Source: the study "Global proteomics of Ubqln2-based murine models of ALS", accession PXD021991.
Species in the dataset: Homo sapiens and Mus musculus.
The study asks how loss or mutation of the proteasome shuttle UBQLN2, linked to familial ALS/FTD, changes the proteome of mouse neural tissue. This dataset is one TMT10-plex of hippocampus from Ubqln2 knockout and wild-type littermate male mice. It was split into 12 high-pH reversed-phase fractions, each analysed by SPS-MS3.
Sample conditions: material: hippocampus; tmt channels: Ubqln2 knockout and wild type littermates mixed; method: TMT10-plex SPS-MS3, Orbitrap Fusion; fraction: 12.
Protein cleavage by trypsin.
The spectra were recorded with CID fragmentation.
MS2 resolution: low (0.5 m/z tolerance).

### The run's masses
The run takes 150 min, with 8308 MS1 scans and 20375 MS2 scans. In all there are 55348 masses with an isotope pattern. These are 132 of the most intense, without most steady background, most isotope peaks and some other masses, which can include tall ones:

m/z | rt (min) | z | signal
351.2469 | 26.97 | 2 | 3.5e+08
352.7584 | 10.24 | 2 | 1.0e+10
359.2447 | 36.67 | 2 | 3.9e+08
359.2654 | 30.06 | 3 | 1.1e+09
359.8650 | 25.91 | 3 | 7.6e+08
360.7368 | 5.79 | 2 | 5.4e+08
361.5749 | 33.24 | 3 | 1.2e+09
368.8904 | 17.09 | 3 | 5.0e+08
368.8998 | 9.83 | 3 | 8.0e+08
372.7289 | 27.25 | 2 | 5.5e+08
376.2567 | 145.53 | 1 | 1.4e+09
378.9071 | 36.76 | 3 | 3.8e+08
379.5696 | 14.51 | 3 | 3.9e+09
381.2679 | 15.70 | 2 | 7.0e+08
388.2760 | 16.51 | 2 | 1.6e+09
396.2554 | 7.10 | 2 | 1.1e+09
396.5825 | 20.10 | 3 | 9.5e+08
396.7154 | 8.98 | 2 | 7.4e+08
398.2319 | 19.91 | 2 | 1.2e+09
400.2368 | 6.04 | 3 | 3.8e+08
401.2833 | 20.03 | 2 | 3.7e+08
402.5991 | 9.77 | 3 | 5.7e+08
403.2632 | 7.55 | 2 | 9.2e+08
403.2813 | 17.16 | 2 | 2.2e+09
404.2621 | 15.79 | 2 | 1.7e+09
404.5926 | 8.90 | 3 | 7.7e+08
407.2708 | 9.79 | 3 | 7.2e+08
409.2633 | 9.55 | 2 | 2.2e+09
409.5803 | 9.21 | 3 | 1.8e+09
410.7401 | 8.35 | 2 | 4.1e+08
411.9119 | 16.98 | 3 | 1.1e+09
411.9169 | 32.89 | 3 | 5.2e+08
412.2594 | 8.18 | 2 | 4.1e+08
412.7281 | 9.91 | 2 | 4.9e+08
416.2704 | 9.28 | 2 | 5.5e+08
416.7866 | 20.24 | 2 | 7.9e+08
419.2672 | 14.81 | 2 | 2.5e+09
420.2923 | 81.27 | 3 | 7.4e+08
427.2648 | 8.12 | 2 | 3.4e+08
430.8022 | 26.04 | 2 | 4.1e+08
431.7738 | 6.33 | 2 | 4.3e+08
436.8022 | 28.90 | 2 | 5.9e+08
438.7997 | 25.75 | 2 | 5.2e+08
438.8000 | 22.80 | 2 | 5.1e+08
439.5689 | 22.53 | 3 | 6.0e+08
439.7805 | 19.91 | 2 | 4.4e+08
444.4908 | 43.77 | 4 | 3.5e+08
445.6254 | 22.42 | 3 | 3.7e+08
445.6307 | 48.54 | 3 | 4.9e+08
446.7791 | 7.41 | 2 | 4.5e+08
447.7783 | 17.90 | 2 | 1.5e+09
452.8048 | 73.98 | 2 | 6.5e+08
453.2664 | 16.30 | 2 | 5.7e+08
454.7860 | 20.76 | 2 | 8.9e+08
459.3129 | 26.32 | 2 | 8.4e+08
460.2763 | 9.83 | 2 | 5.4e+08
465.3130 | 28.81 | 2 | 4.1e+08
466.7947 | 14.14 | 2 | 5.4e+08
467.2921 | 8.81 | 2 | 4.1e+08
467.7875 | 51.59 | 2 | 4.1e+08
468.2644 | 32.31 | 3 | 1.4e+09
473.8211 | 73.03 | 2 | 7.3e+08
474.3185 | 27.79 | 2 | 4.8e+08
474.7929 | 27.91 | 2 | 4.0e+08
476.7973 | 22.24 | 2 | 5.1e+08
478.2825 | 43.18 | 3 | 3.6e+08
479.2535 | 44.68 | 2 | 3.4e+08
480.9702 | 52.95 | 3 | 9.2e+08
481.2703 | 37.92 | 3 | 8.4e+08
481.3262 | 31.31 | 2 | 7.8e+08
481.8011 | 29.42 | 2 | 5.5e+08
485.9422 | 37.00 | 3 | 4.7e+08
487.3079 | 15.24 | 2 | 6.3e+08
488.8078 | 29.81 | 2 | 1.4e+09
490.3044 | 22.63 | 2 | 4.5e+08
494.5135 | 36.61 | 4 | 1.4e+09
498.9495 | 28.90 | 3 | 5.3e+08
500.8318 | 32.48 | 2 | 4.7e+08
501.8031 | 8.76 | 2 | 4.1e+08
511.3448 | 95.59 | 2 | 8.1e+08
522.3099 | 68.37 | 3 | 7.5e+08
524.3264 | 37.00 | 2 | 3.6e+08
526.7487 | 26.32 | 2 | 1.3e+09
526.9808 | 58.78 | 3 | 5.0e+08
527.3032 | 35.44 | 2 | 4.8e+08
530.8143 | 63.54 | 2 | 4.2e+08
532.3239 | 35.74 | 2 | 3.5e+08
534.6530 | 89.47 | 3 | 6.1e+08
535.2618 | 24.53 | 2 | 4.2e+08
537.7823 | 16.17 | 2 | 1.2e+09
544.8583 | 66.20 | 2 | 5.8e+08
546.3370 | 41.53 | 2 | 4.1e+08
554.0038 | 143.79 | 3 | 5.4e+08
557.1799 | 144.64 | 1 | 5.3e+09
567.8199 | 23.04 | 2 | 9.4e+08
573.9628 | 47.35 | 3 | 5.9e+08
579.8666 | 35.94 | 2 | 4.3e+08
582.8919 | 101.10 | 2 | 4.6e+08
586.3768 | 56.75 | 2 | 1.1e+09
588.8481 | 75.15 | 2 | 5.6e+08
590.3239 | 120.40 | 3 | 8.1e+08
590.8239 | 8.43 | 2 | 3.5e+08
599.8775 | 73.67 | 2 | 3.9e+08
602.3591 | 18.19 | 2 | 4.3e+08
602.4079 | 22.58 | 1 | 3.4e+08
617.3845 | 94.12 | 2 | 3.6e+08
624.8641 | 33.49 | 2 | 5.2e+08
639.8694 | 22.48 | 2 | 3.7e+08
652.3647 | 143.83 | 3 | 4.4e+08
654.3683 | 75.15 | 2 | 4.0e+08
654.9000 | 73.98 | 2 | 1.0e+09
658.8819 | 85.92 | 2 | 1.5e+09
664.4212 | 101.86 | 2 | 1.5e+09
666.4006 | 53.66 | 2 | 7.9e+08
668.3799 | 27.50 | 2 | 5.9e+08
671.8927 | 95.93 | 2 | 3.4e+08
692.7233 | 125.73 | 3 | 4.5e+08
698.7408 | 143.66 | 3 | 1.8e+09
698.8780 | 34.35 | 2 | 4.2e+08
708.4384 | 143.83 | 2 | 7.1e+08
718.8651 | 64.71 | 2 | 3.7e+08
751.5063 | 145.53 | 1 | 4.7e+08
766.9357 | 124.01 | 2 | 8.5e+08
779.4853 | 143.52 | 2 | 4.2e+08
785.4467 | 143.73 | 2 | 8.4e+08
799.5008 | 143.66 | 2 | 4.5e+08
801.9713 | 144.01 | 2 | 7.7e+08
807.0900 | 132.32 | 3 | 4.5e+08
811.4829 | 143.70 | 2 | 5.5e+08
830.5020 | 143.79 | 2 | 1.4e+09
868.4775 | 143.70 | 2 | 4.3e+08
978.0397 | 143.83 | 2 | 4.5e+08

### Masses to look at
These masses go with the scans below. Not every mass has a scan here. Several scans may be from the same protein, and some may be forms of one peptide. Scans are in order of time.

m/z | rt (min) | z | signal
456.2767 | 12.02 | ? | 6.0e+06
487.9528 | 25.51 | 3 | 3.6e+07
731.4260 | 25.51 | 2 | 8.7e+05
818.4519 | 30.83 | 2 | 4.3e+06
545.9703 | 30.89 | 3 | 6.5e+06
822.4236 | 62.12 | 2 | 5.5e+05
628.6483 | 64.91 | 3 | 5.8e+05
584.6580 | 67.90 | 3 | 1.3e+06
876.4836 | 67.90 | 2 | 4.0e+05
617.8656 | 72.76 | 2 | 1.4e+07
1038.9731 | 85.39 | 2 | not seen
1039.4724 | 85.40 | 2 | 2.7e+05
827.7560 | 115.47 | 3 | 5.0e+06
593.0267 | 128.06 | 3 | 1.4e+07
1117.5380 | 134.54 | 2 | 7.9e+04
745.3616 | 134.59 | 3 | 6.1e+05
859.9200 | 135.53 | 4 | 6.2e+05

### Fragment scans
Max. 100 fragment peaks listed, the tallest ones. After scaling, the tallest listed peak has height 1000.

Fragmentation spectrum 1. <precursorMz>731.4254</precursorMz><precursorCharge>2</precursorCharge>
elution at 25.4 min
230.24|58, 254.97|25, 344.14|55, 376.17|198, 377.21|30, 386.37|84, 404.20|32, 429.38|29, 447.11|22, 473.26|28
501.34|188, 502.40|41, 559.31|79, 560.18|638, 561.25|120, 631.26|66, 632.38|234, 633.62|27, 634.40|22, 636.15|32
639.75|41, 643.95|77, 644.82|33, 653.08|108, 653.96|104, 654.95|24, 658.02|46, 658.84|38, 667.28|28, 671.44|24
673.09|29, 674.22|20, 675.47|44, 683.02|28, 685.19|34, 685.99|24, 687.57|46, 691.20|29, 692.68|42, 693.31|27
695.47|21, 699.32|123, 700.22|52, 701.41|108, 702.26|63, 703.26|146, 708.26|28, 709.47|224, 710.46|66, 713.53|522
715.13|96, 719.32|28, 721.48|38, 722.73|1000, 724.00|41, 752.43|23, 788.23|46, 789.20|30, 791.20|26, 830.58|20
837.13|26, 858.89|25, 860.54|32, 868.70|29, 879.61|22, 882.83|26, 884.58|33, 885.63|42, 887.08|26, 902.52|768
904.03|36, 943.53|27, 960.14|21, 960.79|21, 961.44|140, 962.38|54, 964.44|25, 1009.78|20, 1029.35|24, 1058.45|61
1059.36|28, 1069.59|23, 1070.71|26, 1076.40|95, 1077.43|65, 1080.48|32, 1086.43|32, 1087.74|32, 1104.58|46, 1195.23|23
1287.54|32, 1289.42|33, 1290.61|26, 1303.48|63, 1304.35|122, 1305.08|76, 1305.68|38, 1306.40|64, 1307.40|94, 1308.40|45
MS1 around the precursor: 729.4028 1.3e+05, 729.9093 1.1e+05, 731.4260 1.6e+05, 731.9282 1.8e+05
Assignment: [TMT6plex]-RDTANDLAK[TMT6plex]
Assignment confidence: 99%
Annotation: 376.17 (y1), 447.11 (y2), 560.18 (y3), 675.47 (y4), 860.54 (y6), 961.44 (y7), 1076.40 (y8), 501.34 (b2), 902.52 (b6), 1086.43 (b8), 943.53 (y7-H2O), 473.26 (a2), 386.37 (b1 or y5-H2O++), 722.73 (p-H2O++), 377.21 (y1 13C), 502.40 (b2 13C), 561.25 (y3 13C), 962.38 (y7 13C), 1077.43 (y8 13C)

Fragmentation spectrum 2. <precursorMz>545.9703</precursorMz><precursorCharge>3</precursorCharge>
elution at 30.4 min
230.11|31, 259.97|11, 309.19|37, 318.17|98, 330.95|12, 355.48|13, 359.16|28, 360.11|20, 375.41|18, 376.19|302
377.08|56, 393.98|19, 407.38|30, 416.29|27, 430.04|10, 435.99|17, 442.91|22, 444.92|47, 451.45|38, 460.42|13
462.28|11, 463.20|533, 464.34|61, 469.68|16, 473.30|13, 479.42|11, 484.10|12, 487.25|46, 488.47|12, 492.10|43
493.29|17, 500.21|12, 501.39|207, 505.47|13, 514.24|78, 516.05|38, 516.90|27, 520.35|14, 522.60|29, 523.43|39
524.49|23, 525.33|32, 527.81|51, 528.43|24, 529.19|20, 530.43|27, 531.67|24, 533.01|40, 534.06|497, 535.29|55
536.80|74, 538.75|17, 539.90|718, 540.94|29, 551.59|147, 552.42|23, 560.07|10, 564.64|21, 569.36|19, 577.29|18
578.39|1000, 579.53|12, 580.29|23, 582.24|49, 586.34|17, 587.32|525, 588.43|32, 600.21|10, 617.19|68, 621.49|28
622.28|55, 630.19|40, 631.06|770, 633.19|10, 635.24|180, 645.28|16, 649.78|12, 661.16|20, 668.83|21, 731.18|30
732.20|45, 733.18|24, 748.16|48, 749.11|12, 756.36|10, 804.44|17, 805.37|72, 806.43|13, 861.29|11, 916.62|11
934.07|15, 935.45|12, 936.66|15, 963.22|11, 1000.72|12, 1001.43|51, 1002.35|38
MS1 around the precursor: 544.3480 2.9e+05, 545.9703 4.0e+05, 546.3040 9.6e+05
Assignment: [TMT6plex]-QSDTSGPVTASK[TMT6plex]
Assignment confidence: 99%
Annotation: 376.19 (y1), 463.20 (y2), 534.06 (y3), 635.24 (y4), 318.17 (y4++), 416.29 (y6++), 661.16 (b4), 748.16 (b5), 805.37 (b6), 1001.43 (b8), 501.39 (b8++), 551.59 (b9++), 587.32 (b10++), 631.06 (b11++), 578.39 (b10-H2O++), 539.90 (p-H2O+++), 377.08 (y1 13C), 464.34 (y2 13C), 749.11 (b5 13C), 806.43 (b6 13C), 1002.35 (b8 13C)

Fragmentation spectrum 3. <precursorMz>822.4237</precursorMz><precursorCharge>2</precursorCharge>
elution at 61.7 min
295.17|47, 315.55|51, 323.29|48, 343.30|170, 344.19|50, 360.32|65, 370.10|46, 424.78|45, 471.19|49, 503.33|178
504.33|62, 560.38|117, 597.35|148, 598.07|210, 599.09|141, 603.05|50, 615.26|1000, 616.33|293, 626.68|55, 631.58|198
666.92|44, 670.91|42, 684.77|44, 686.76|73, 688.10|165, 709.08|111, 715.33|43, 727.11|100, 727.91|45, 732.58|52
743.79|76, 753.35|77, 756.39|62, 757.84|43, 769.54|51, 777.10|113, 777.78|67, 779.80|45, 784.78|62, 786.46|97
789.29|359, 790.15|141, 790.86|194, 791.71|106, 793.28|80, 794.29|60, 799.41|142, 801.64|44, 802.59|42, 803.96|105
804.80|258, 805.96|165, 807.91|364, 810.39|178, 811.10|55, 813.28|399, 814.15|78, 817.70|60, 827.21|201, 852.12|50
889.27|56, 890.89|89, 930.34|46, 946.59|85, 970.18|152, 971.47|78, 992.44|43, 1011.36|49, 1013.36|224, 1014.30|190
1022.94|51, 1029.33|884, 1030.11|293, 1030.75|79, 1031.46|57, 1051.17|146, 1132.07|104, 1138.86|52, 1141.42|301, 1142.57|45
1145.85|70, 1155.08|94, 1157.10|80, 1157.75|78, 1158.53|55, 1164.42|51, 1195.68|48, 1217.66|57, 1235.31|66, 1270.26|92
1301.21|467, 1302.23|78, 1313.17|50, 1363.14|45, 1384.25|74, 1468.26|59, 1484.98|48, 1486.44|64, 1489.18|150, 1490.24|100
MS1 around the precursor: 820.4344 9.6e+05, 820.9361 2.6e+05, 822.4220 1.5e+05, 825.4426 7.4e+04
Assignment: [TMT6plex]-LC[Carbamidomethyl]GAGEPDQLAQR
Assignment confidence: 99%
Annotation: 615.26 (y5), 827.21 (y7), 1013.36 (y9), 1141.42 (y11), 1301.21 (y12), 343.30 (b1), 503.33 (b2), 560.38 (b3), 688.10 (b5), 1029.33 (b8), 1270.26 (b10), 597.35 (y5-H2O), 598.07 (y5-NH3), 799.41 (b6-H2O), 1011.36 (b8-H2O), 813.28 (p-H2O++), 504.33 (b2 13C), 616.33 (y5 13C), 1142.57 (y11 13C), 1302.23 (y12 13C)

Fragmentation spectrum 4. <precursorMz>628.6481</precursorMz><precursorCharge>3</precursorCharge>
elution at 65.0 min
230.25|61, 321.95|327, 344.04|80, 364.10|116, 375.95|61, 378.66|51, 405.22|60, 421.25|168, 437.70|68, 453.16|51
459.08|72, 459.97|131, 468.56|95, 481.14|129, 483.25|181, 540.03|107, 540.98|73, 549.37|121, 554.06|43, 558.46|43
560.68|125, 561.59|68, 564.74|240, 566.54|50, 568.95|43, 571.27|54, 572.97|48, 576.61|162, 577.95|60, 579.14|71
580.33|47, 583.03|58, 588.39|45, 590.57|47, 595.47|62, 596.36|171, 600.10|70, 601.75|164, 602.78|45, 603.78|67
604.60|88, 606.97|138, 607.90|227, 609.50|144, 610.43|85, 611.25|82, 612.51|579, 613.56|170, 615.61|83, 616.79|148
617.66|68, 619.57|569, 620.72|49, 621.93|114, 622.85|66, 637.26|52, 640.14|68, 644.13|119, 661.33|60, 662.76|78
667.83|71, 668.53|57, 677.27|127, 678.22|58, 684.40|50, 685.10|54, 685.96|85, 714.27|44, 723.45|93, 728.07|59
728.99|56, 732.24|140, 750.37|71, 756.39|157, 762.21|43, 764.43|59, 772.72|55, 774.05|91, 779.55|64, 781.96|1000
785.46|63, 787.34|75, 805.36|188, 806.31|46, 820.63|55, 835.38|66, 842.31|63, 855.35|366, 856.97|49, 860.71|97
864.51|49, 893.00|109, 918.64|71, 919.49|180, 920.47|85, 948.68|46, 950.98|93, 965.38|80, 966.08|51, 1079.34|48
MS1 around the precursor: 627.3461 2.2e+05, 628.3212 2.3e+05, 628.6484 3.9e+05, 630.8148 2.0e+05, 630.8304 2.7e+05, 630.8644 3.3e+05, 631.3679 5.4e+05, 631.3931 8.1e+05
Assignment: [TMT6plex]-QTPEAYC[Carbamidomethyl]QQQVFR
Assignment confidence: 99%
Annotation: 321.95 (y2), 421.25 (y3), 549.37 (y4), 677.27 (y5), 805.36 (y6), 965.38 (y7), 483.25 (y7++), 564.74 (y8++), 756.39 (b5), 919.49 (b6), 1079.34 (b7), 604.60 (b8++), 732.24 (b10++), 781.96 (b11++), 855.35 (b12++), 723.45 (b10-H2O++), 678.22 (y5 13C), 806.31 (y6 13C), 920.47 (b6 13C)

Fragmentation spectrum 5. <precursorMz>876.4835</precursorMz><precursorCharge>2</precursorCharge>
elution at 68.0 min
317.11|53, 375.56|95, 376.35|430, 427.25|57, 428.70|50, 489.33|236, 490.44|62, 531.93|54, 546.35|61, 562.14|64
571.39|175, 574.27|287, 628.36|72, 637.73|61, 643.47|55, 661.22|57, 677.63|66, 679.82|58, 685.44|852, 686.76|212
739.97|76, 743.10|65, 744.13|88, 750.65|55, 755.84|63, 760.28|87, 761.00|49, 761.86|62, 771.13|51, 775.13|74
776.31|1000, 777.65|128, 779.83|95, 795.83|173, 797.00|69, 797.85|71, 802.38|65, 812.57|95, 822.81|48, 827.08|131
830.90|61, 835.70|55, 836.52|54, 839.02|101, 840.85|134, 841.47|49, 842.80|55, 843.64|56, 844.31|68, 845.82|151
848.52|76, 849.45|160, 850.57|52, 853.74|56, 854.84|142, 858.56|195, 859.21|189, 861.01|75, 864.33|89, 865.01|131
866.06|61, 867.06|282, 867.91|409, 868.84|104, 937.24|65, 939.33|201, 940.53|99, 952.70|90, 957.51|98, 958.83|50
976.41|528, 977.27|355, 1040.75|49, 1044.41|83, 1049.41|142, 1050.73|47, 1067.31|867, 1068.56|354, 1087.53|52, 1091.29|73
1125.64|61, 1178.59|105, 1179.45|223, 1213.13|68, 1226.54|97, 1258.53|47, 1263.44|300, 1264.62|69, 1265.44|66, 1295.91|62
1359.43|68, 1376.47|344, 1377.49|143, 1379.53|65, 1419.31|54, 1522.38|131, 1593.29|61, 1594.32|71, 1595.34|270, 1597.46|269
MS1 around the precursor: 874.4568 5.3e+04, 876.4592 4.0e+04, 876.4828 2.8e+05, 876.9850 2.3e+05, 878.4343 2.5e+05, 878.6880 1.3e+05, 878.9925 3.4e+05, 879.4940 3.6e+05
Assignment: [TMT6plex]-SQESDYQPVIK[TMT6plex]
Assignment confidence: 99%
Annotation: 376.35 (y1), 489.33 (y2), 685.44 (y4), 976.41 (y6), 1178.59 (y8), 317.11 (b1), 574.27 (b3), 661.22 (b4), 776.31 (b5), 939.33 (b6), 1067.31 (b7), 1263.44 (b9), 1376.47 (b10), 571.39 (y3-NH3), 427.25 (b2-H2O), 1049.41 (b7-H2O), 490.44 (y2 13C), 977.27 (y6 13C), 1264.62 (b9 13C), 1377.49 (b10 13C)

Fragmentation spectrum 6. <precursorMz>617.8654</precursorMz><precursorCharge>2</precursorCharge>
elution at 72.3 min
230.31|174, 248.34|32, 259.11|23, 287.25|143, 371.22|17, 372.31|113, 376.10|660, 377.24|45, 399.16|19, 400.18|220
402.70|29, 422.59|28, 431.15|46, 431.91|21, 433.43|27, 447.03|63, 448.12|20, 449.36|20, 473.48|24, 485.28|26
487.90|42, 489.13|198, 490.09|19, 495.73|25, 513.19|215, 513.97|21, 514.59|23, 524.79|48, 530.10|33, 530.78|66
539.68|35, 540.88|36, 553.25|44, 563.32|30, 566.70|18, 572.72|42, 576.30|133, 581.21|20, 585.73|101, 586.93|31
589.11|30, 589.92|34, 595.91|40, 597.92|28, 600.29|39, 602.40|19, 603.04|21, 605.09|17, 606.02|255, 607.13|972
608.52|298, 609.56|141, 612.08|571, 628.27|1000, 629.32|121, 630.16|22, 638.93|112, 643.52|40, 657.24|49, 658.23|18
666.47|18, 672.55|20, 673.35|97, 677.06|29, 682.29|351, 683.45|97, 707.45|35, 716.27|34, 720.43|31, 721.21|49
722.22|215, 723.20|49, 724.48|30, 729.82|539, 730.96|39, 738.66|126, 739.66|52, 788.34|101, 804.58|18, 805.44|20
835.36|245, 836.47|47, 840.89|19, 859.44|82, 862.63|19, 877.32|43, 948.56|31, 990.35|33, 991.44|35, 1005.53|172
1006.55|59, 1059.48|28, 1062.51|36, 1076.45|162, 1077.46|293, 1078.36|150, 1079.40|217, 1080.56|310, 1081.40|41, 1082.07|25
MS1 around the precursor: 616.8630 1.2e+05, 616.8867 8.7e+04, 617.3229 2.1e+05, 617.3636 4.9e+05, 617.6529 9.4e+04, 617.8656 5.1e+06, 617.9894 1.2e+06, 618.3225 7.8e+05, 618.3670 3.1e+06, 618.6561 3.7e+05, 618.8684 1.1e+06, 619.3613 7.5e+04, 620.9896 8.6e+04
Assignment: [TMT6plex]-GLLDC[Carbamidomethyl]AK[TMT6plex]
Assignment confidence: 98%
Annotation: 376.10 (y1), 607.13 (y3), 722.22 (y4), 835.36 (y5), 287.25 (b1), 400.18 (b2), 513.19 (b3), 628.27 (b4), 788.34 (b5), 859.44 (b6), 259.11 (a1), 372.31 (a2), 485.28 (a3), 600.29 (a4), 377.24 (y1 13C), 629.32 (b4 13C), 723.20 (y4 13C), 836.47 (y5 13C)

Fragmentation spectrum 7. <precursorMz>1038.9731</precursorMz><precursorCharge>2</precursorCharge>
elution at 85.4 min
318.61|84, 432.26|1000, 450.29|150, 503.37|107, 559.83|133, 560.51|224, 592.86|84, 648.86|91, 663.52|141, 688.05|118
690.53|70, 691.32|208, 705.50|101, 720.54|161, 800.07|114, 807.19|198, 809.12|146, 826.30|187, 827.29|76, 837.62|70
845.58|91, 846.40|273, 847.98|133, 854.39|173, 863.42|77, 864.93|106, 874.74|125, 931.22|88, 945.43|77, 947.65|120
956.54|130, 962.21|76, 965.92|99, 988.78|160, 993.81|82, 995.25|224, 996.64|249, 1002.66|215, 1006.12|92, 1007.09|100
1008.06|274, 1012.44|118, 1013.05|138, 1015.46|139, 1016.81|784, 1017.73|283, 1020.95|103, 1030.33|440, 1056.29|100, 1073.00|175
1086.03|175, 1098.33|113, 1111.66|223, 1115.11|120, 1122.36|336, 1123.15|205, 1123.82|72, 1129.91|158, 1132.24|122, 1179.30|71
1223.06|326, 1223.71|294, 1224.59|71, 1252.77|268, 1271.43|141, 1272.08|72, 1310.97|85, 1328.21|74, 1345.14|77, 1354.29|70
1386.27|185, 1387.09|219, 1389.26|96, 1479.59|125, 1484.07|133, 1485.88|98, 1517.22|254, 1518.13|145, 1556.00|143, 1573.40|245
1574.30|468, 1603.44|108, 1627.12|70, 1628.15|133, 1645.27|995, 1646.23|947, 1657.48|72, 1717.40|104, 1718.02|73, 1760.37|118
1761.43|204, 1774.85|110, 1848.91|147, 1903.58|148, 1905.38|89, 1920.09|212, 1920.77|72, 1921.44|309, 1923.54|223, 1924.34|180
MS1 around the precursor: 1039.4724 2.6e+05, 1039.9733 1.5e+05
Assignment: [TMT6plex]-SDAGMYTC[Carbamidomethyl]VGTNMVGER
Assignment confidence: 99%
Annotation: 705.50 (y6), 863.42 (y8), 962.21 (y9), 1122.36 (y10), 1223.71 (y11), 1574.30 (y14), 1645.27 (y15), 432.26 (b2), 503.37 (b3), 691.32 (b5), 854.39 (b6), 1271.43 (b10), 846.40 (y8-NH3), 945.43 (y9-NH3), 1354.29 (b11-H2O), 826.30 (a6), 1030.33 (p-H2O++), 1224.59 (y11 13C), 1646.23 (y15 13C)

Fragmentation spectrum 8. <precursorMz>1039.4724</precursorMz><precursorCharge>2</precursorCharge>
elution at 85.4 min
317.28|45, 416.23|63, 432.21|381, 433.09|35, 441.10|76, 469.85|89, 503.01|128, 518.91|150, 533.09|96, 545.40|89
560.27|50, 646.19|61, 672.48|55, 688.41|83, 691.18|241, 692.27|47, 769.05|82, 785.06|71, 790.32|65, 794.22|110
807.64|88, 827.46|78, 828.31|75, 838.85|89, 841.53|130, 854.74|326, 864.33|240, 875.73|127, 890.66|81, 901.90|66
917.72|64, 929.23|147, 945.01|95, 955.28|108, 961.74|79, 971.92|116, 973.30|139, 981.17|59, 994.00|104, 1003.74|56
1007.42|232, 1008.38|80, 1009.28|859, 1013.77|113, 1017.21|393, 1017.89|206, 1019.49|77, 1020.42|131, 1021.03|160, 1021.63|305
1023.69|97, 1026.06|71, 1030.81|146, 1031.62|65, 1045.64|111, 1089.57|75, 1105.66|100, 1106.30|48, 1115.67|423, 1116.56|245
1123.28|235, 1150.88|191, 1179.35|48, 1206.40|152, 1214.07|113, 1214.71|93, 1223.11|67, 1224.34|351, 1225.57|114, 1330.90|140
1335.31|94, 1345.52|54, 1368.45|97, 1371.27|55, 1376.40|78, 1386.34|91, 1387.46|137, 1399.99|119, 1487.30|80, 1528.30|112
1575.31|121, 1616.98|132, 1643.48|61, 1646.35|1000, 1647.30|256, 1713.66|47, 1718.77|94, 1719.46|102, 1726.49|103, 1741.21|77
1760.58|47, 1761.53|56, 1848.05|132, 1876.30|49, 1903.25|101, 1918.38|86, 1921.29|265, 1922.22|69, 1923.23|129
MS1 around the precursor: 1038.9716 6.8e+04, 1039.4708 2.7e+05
Relative to scan 7, the neutral mass is about 1.00 Da heavier. The peaks in common include that scan's b2, b3 and b5.
Assignment: [TMT6plex]-SDAGMYTC[Carbamidomethyl]VGTN[Deamidated]MVGER
Assignment confidence: 80%
Not ruled out: [TMT6plex]-SDAGMYTC[Carbamidomethyl]VGTNMVGER with an M+1 precursor, probability 10%
A deamidated peptide is hard to tell from a heavier isotope of the unmodified one.
Annotation under the best match: 864.33 (y8), 1123.28 (y10), 1224.34 (y11), 1387.46 (y12), 1575.31 (y14), 1646.35 (y15), 1761.53 (y16), 317.28 (b1), 432.21 (b2), 503.01 (b3), 560.27 (b4), 691.18 (b5), 955.28 (b7), 790.32 (y7-NH3), 1106.30 (y10-NH3), 1206.40 (y11-H2O), 433.09 (b2 13C), 692.27 (b5 13C), 1647.30 (y15 13C)

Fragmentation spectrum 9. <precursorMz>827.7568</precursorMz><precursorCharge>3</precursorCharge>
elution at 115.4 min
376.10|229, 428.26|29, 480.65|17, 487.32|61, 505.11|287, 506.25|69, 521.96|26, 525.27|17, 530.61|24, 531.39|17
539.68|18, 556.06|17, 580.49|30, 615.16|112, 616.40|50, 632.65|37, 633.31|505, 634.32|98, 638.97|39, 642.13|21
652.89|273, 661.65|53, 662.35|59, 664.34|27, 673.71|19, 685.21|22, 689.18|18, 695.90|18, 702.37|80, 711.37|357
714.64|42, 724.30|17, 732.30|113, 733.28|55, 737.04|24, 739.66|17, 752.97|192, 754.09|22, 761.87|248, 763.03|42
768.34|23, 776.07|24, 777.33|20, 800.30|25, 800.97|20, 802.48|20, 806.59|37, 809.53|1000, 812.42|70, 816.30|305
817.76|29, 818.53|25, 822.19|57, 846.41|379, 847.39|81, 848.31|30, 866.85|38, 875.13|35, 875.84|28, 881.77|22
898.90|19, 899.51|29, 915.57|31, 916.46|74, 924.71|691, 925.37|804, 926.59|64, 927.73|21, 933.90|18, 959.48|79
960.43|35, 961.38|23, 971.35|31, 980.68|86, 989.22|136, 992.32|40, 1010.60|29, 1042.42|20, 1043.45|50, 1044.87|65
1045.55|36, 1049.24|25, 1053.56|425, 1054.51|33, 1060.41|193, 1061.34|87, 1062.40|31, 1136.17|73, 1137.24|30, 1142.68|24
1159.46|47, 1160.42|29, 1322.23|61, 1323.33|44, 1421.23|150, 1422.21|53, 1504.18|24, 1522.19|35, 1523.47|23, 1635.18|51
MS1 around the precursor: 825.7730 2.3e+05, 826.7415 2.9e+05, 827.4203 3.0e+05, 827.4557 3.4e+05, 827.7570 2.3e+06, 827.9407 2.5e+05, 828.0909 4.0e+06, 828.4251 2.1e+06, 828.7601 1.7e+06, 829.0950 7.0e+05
Assignment: [TMT6plex]-TDNESSEGSWVTLNVQEK[TMT6plex]
Assignment confidence: 99%
Annotation: 376.10 (y1), 505.11 (y2), 633.31 (y3), 732.30 (y4), 846.41 (y5), 959.48 (y6), 1060.41 (y7), 1159.46 (y8), 689.18 (b4), 992.32 (b7), 1049.24 (b8), 661.65 (b10++), 1421.23 (b11), 711.37 (b11++), 761.87 (b12++), 925.37 (b15++), 989.22 (b16++), 1053.56 (b17++), 615.16 (y3-H2O), 1042.42 (y7-H2O), 1043.45 (y7-NH3), 652.89 (b10-H2O++), 752.97 (b12-H2O++), 809.53 (b13-H2O++ or y12++), 506.25 (y2 13C), 634.32 (y3 13C), 733.28 (y4 13C), 847.39 (y5 13C), 960.43 (y6 13C), 1061.34 (y7 13C), 1160.42 (y8 13C), 1422.21 (b11 13C)

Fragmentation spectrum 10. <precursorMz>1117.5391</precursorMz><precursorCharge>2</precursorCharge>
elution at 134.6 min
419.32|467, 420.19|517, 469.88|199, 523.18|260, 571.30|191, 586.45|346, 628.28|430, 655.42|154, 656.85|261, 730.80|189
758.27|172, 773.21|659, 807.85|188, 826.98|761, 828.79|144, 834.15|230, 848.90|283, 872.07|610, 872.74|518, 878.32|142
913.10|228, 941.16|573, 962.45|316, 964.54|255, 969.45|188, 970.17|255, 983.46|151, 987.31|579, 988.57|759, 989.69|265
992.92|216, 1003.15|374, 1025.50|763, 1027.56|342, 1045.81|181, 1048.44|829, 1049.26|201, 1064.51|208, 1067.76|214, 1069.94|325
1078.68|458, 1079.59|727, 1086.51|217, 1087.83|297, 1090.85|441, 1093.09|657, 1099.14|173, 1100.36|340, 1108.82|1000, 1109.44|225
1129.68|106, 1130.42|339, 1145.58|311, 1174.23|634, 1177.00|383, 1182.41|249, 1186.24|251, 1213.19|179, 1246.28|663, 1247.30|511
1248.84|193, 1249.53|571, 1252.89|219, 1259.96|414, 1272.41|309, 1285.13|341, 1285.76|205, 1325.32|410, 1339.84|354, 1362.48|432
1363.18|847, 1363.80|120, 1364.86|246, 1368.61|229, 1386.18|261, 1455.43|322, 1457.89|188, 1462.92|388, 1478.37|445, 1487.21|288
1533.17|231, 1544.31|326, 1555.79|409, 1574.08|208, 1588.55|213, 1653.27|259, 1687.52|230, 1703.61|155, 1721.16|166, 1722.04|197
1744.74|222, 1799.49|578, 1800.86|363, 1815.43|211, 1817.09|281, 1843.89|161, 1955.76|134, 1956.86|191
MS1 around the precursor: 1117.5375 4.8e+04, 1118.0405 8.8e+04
Assignment: [TMT6plex]-NGLGGEDDAAGSLWNEPFR
Assignment confidence: 99%
Annotation: 419.32 (y3), 1048.44 (y8), 1362.48 (y12), 571.30 (b4), 628.28 (b5), 987.31 (b8), 1129.68 (b10), 1588.55 (y14-H2O), 1703.61 (y16-NH3), 969.45 (b8-H2O), 970.17 (b8-NH3), 1368.61 (b13-H2O), 1108.82 (p-H2O++), 1049.26 (y8 13C)

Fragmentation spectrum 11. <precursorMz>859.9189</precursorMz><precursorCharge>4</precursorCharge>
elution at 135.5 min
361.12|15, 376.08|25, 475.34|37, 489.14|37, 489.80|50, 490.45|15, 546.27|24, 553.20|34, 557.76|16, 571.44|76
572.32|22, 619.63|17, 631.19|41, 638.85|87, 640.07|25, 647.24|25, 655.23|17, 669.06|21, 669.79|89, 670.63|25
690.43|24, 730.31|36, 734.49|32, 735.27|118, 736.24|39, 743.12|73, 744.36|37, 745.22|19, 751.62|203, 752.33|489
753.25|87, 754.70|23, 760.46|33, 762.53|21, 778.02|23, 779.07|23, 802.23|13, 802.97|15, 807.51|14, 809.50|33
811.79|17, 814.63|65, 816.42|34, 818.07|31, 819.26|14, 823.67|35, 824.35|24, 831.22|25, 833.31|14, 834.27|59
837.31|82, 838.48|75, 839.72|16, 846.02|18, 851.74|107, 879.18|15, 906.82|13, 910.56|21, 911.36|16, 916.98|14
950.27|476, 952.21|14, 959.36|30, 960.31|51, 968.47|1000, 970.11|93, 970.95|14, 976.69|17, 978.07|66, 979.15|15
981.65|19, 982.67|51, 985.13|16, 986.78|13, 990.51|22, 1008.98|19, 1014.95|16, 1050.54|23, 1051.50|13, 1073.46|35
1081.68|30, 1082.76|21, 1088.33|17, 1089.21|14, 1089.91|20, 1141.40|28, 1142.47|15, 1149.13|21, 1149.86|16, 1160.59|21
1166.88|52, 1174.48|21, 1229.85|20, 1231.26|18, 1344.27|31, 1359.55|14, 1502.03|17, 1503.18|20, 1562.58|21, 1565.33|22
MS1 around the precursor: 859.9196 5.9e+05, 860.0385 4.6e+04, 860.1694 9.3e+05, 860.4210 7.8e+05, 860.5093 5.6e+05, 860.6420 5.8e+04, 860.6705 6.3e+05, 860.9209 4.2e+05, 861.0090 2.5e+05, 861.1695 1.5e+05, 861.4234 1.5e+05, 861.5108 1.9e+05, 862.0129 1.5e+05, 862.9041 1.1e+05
Assignment: [TMT6plex]-YK[TMT6plex]VEYPVMYSTDPENGHMFNC[Carbamidomethyl]IQR
Assignment confidence: 99%
Annotation: 690.43 (y5), 837.31 (y6), 968.47 (y7), 638.85 (y10++), 752.33 (y12++), 809.50 (y13++), 1050.54 (y17++), 1344.27 (y22++), 571.44 (b5++), 669.79 (b7++), 735.27 (b8++), 1166.88 (b16++), 950.27 (y7-H2O)

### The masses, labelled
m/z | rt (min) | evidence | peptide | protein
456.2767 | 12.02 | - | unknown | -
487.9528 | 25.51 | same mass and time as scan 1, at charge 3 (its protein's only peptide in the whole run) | [TMT6plex]-RDTANDLAK[TMT6plex] | Kctd16 (rests on one peptide)
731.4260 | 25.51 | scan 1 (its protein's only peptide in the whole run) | [TMT6plex]-RDTANDLAK[TMT6plex] | Kctd16 (rests on one peptide)
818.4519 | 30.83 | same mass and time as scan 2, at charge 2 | [TMT6plex]-QSDTSGPVTASK[TMT6plex] | Htt
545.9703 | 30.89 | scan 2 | [TMT6plex]-QSDTSGPVTASK[TMT6plex] | Htt
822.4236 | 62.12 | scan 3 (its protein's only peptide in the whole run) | [TMT6plex]-LC[Carbamidomethyl]GAGEPDQLAQR | Grik4 (rests on one peptide)
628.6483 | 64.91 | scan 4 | [TMT6plex]-QTPEAYC[Carbamidomethyl]QQQVFR | Gba2
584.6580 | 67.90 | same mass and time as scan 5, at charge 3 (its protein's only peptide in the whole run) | [TMT6plex]-SQESDYQPVIK[TMT6plex] | Ift74 (rests on one peptide)
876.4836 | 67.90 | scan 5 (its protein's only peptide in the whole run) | [TMT6plex]-SQESDYQPVIK[TMT6plex] | Ift74 (rests on one peptide)
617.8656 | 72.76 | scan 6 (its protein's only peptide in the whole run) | [TMT6plex]-GLLDC[Carbamidomethyl]AK[TMT6plex] | Slc25a23 (rests on one peptide)
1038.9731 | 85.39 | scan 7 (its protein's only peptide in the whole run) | [TMT6plex]-SDAGMYTC[Carbamidomethyl]VGTNMVGER | Robo2 (rests on one peptide)
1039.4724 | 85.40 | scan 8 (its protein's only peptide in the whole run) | [TMT6plex]-SDAGMYTC[Carbamidomethyl]VGTN[Deamidated]MVGER (uncertain) | Robo2 (rests on one peptide)
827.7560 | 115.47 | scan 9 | [TMT6plex]-TDNESSEGSWVTLNVQEK[TMT6plex] | Iqgap2
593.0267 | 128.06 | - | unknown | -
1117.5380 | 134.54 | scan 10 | [TMT6plex]-NGLGGEDDAAGSLWNEPFR | Gba2
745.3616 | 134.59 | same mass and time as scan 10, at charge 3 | [TMT6plex]-NGLGGEDDAAGSLWNEPFR | Gba2
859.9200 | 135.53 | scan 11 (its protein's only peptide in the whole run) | [TMT6plex]-YK[TMT6plex]VEYPVMYSTDPENGHMFNC[Carbamidomethyl]IQR | Mgst3 (rests on one peptide)

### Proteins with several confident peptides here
- Scans 4 and 10: 2 peptides of Non-lysosomal glucosylceramidase (Gba2, Q69ZF3). These scans cover residues 284-302 and 852-864 of its 918 residues.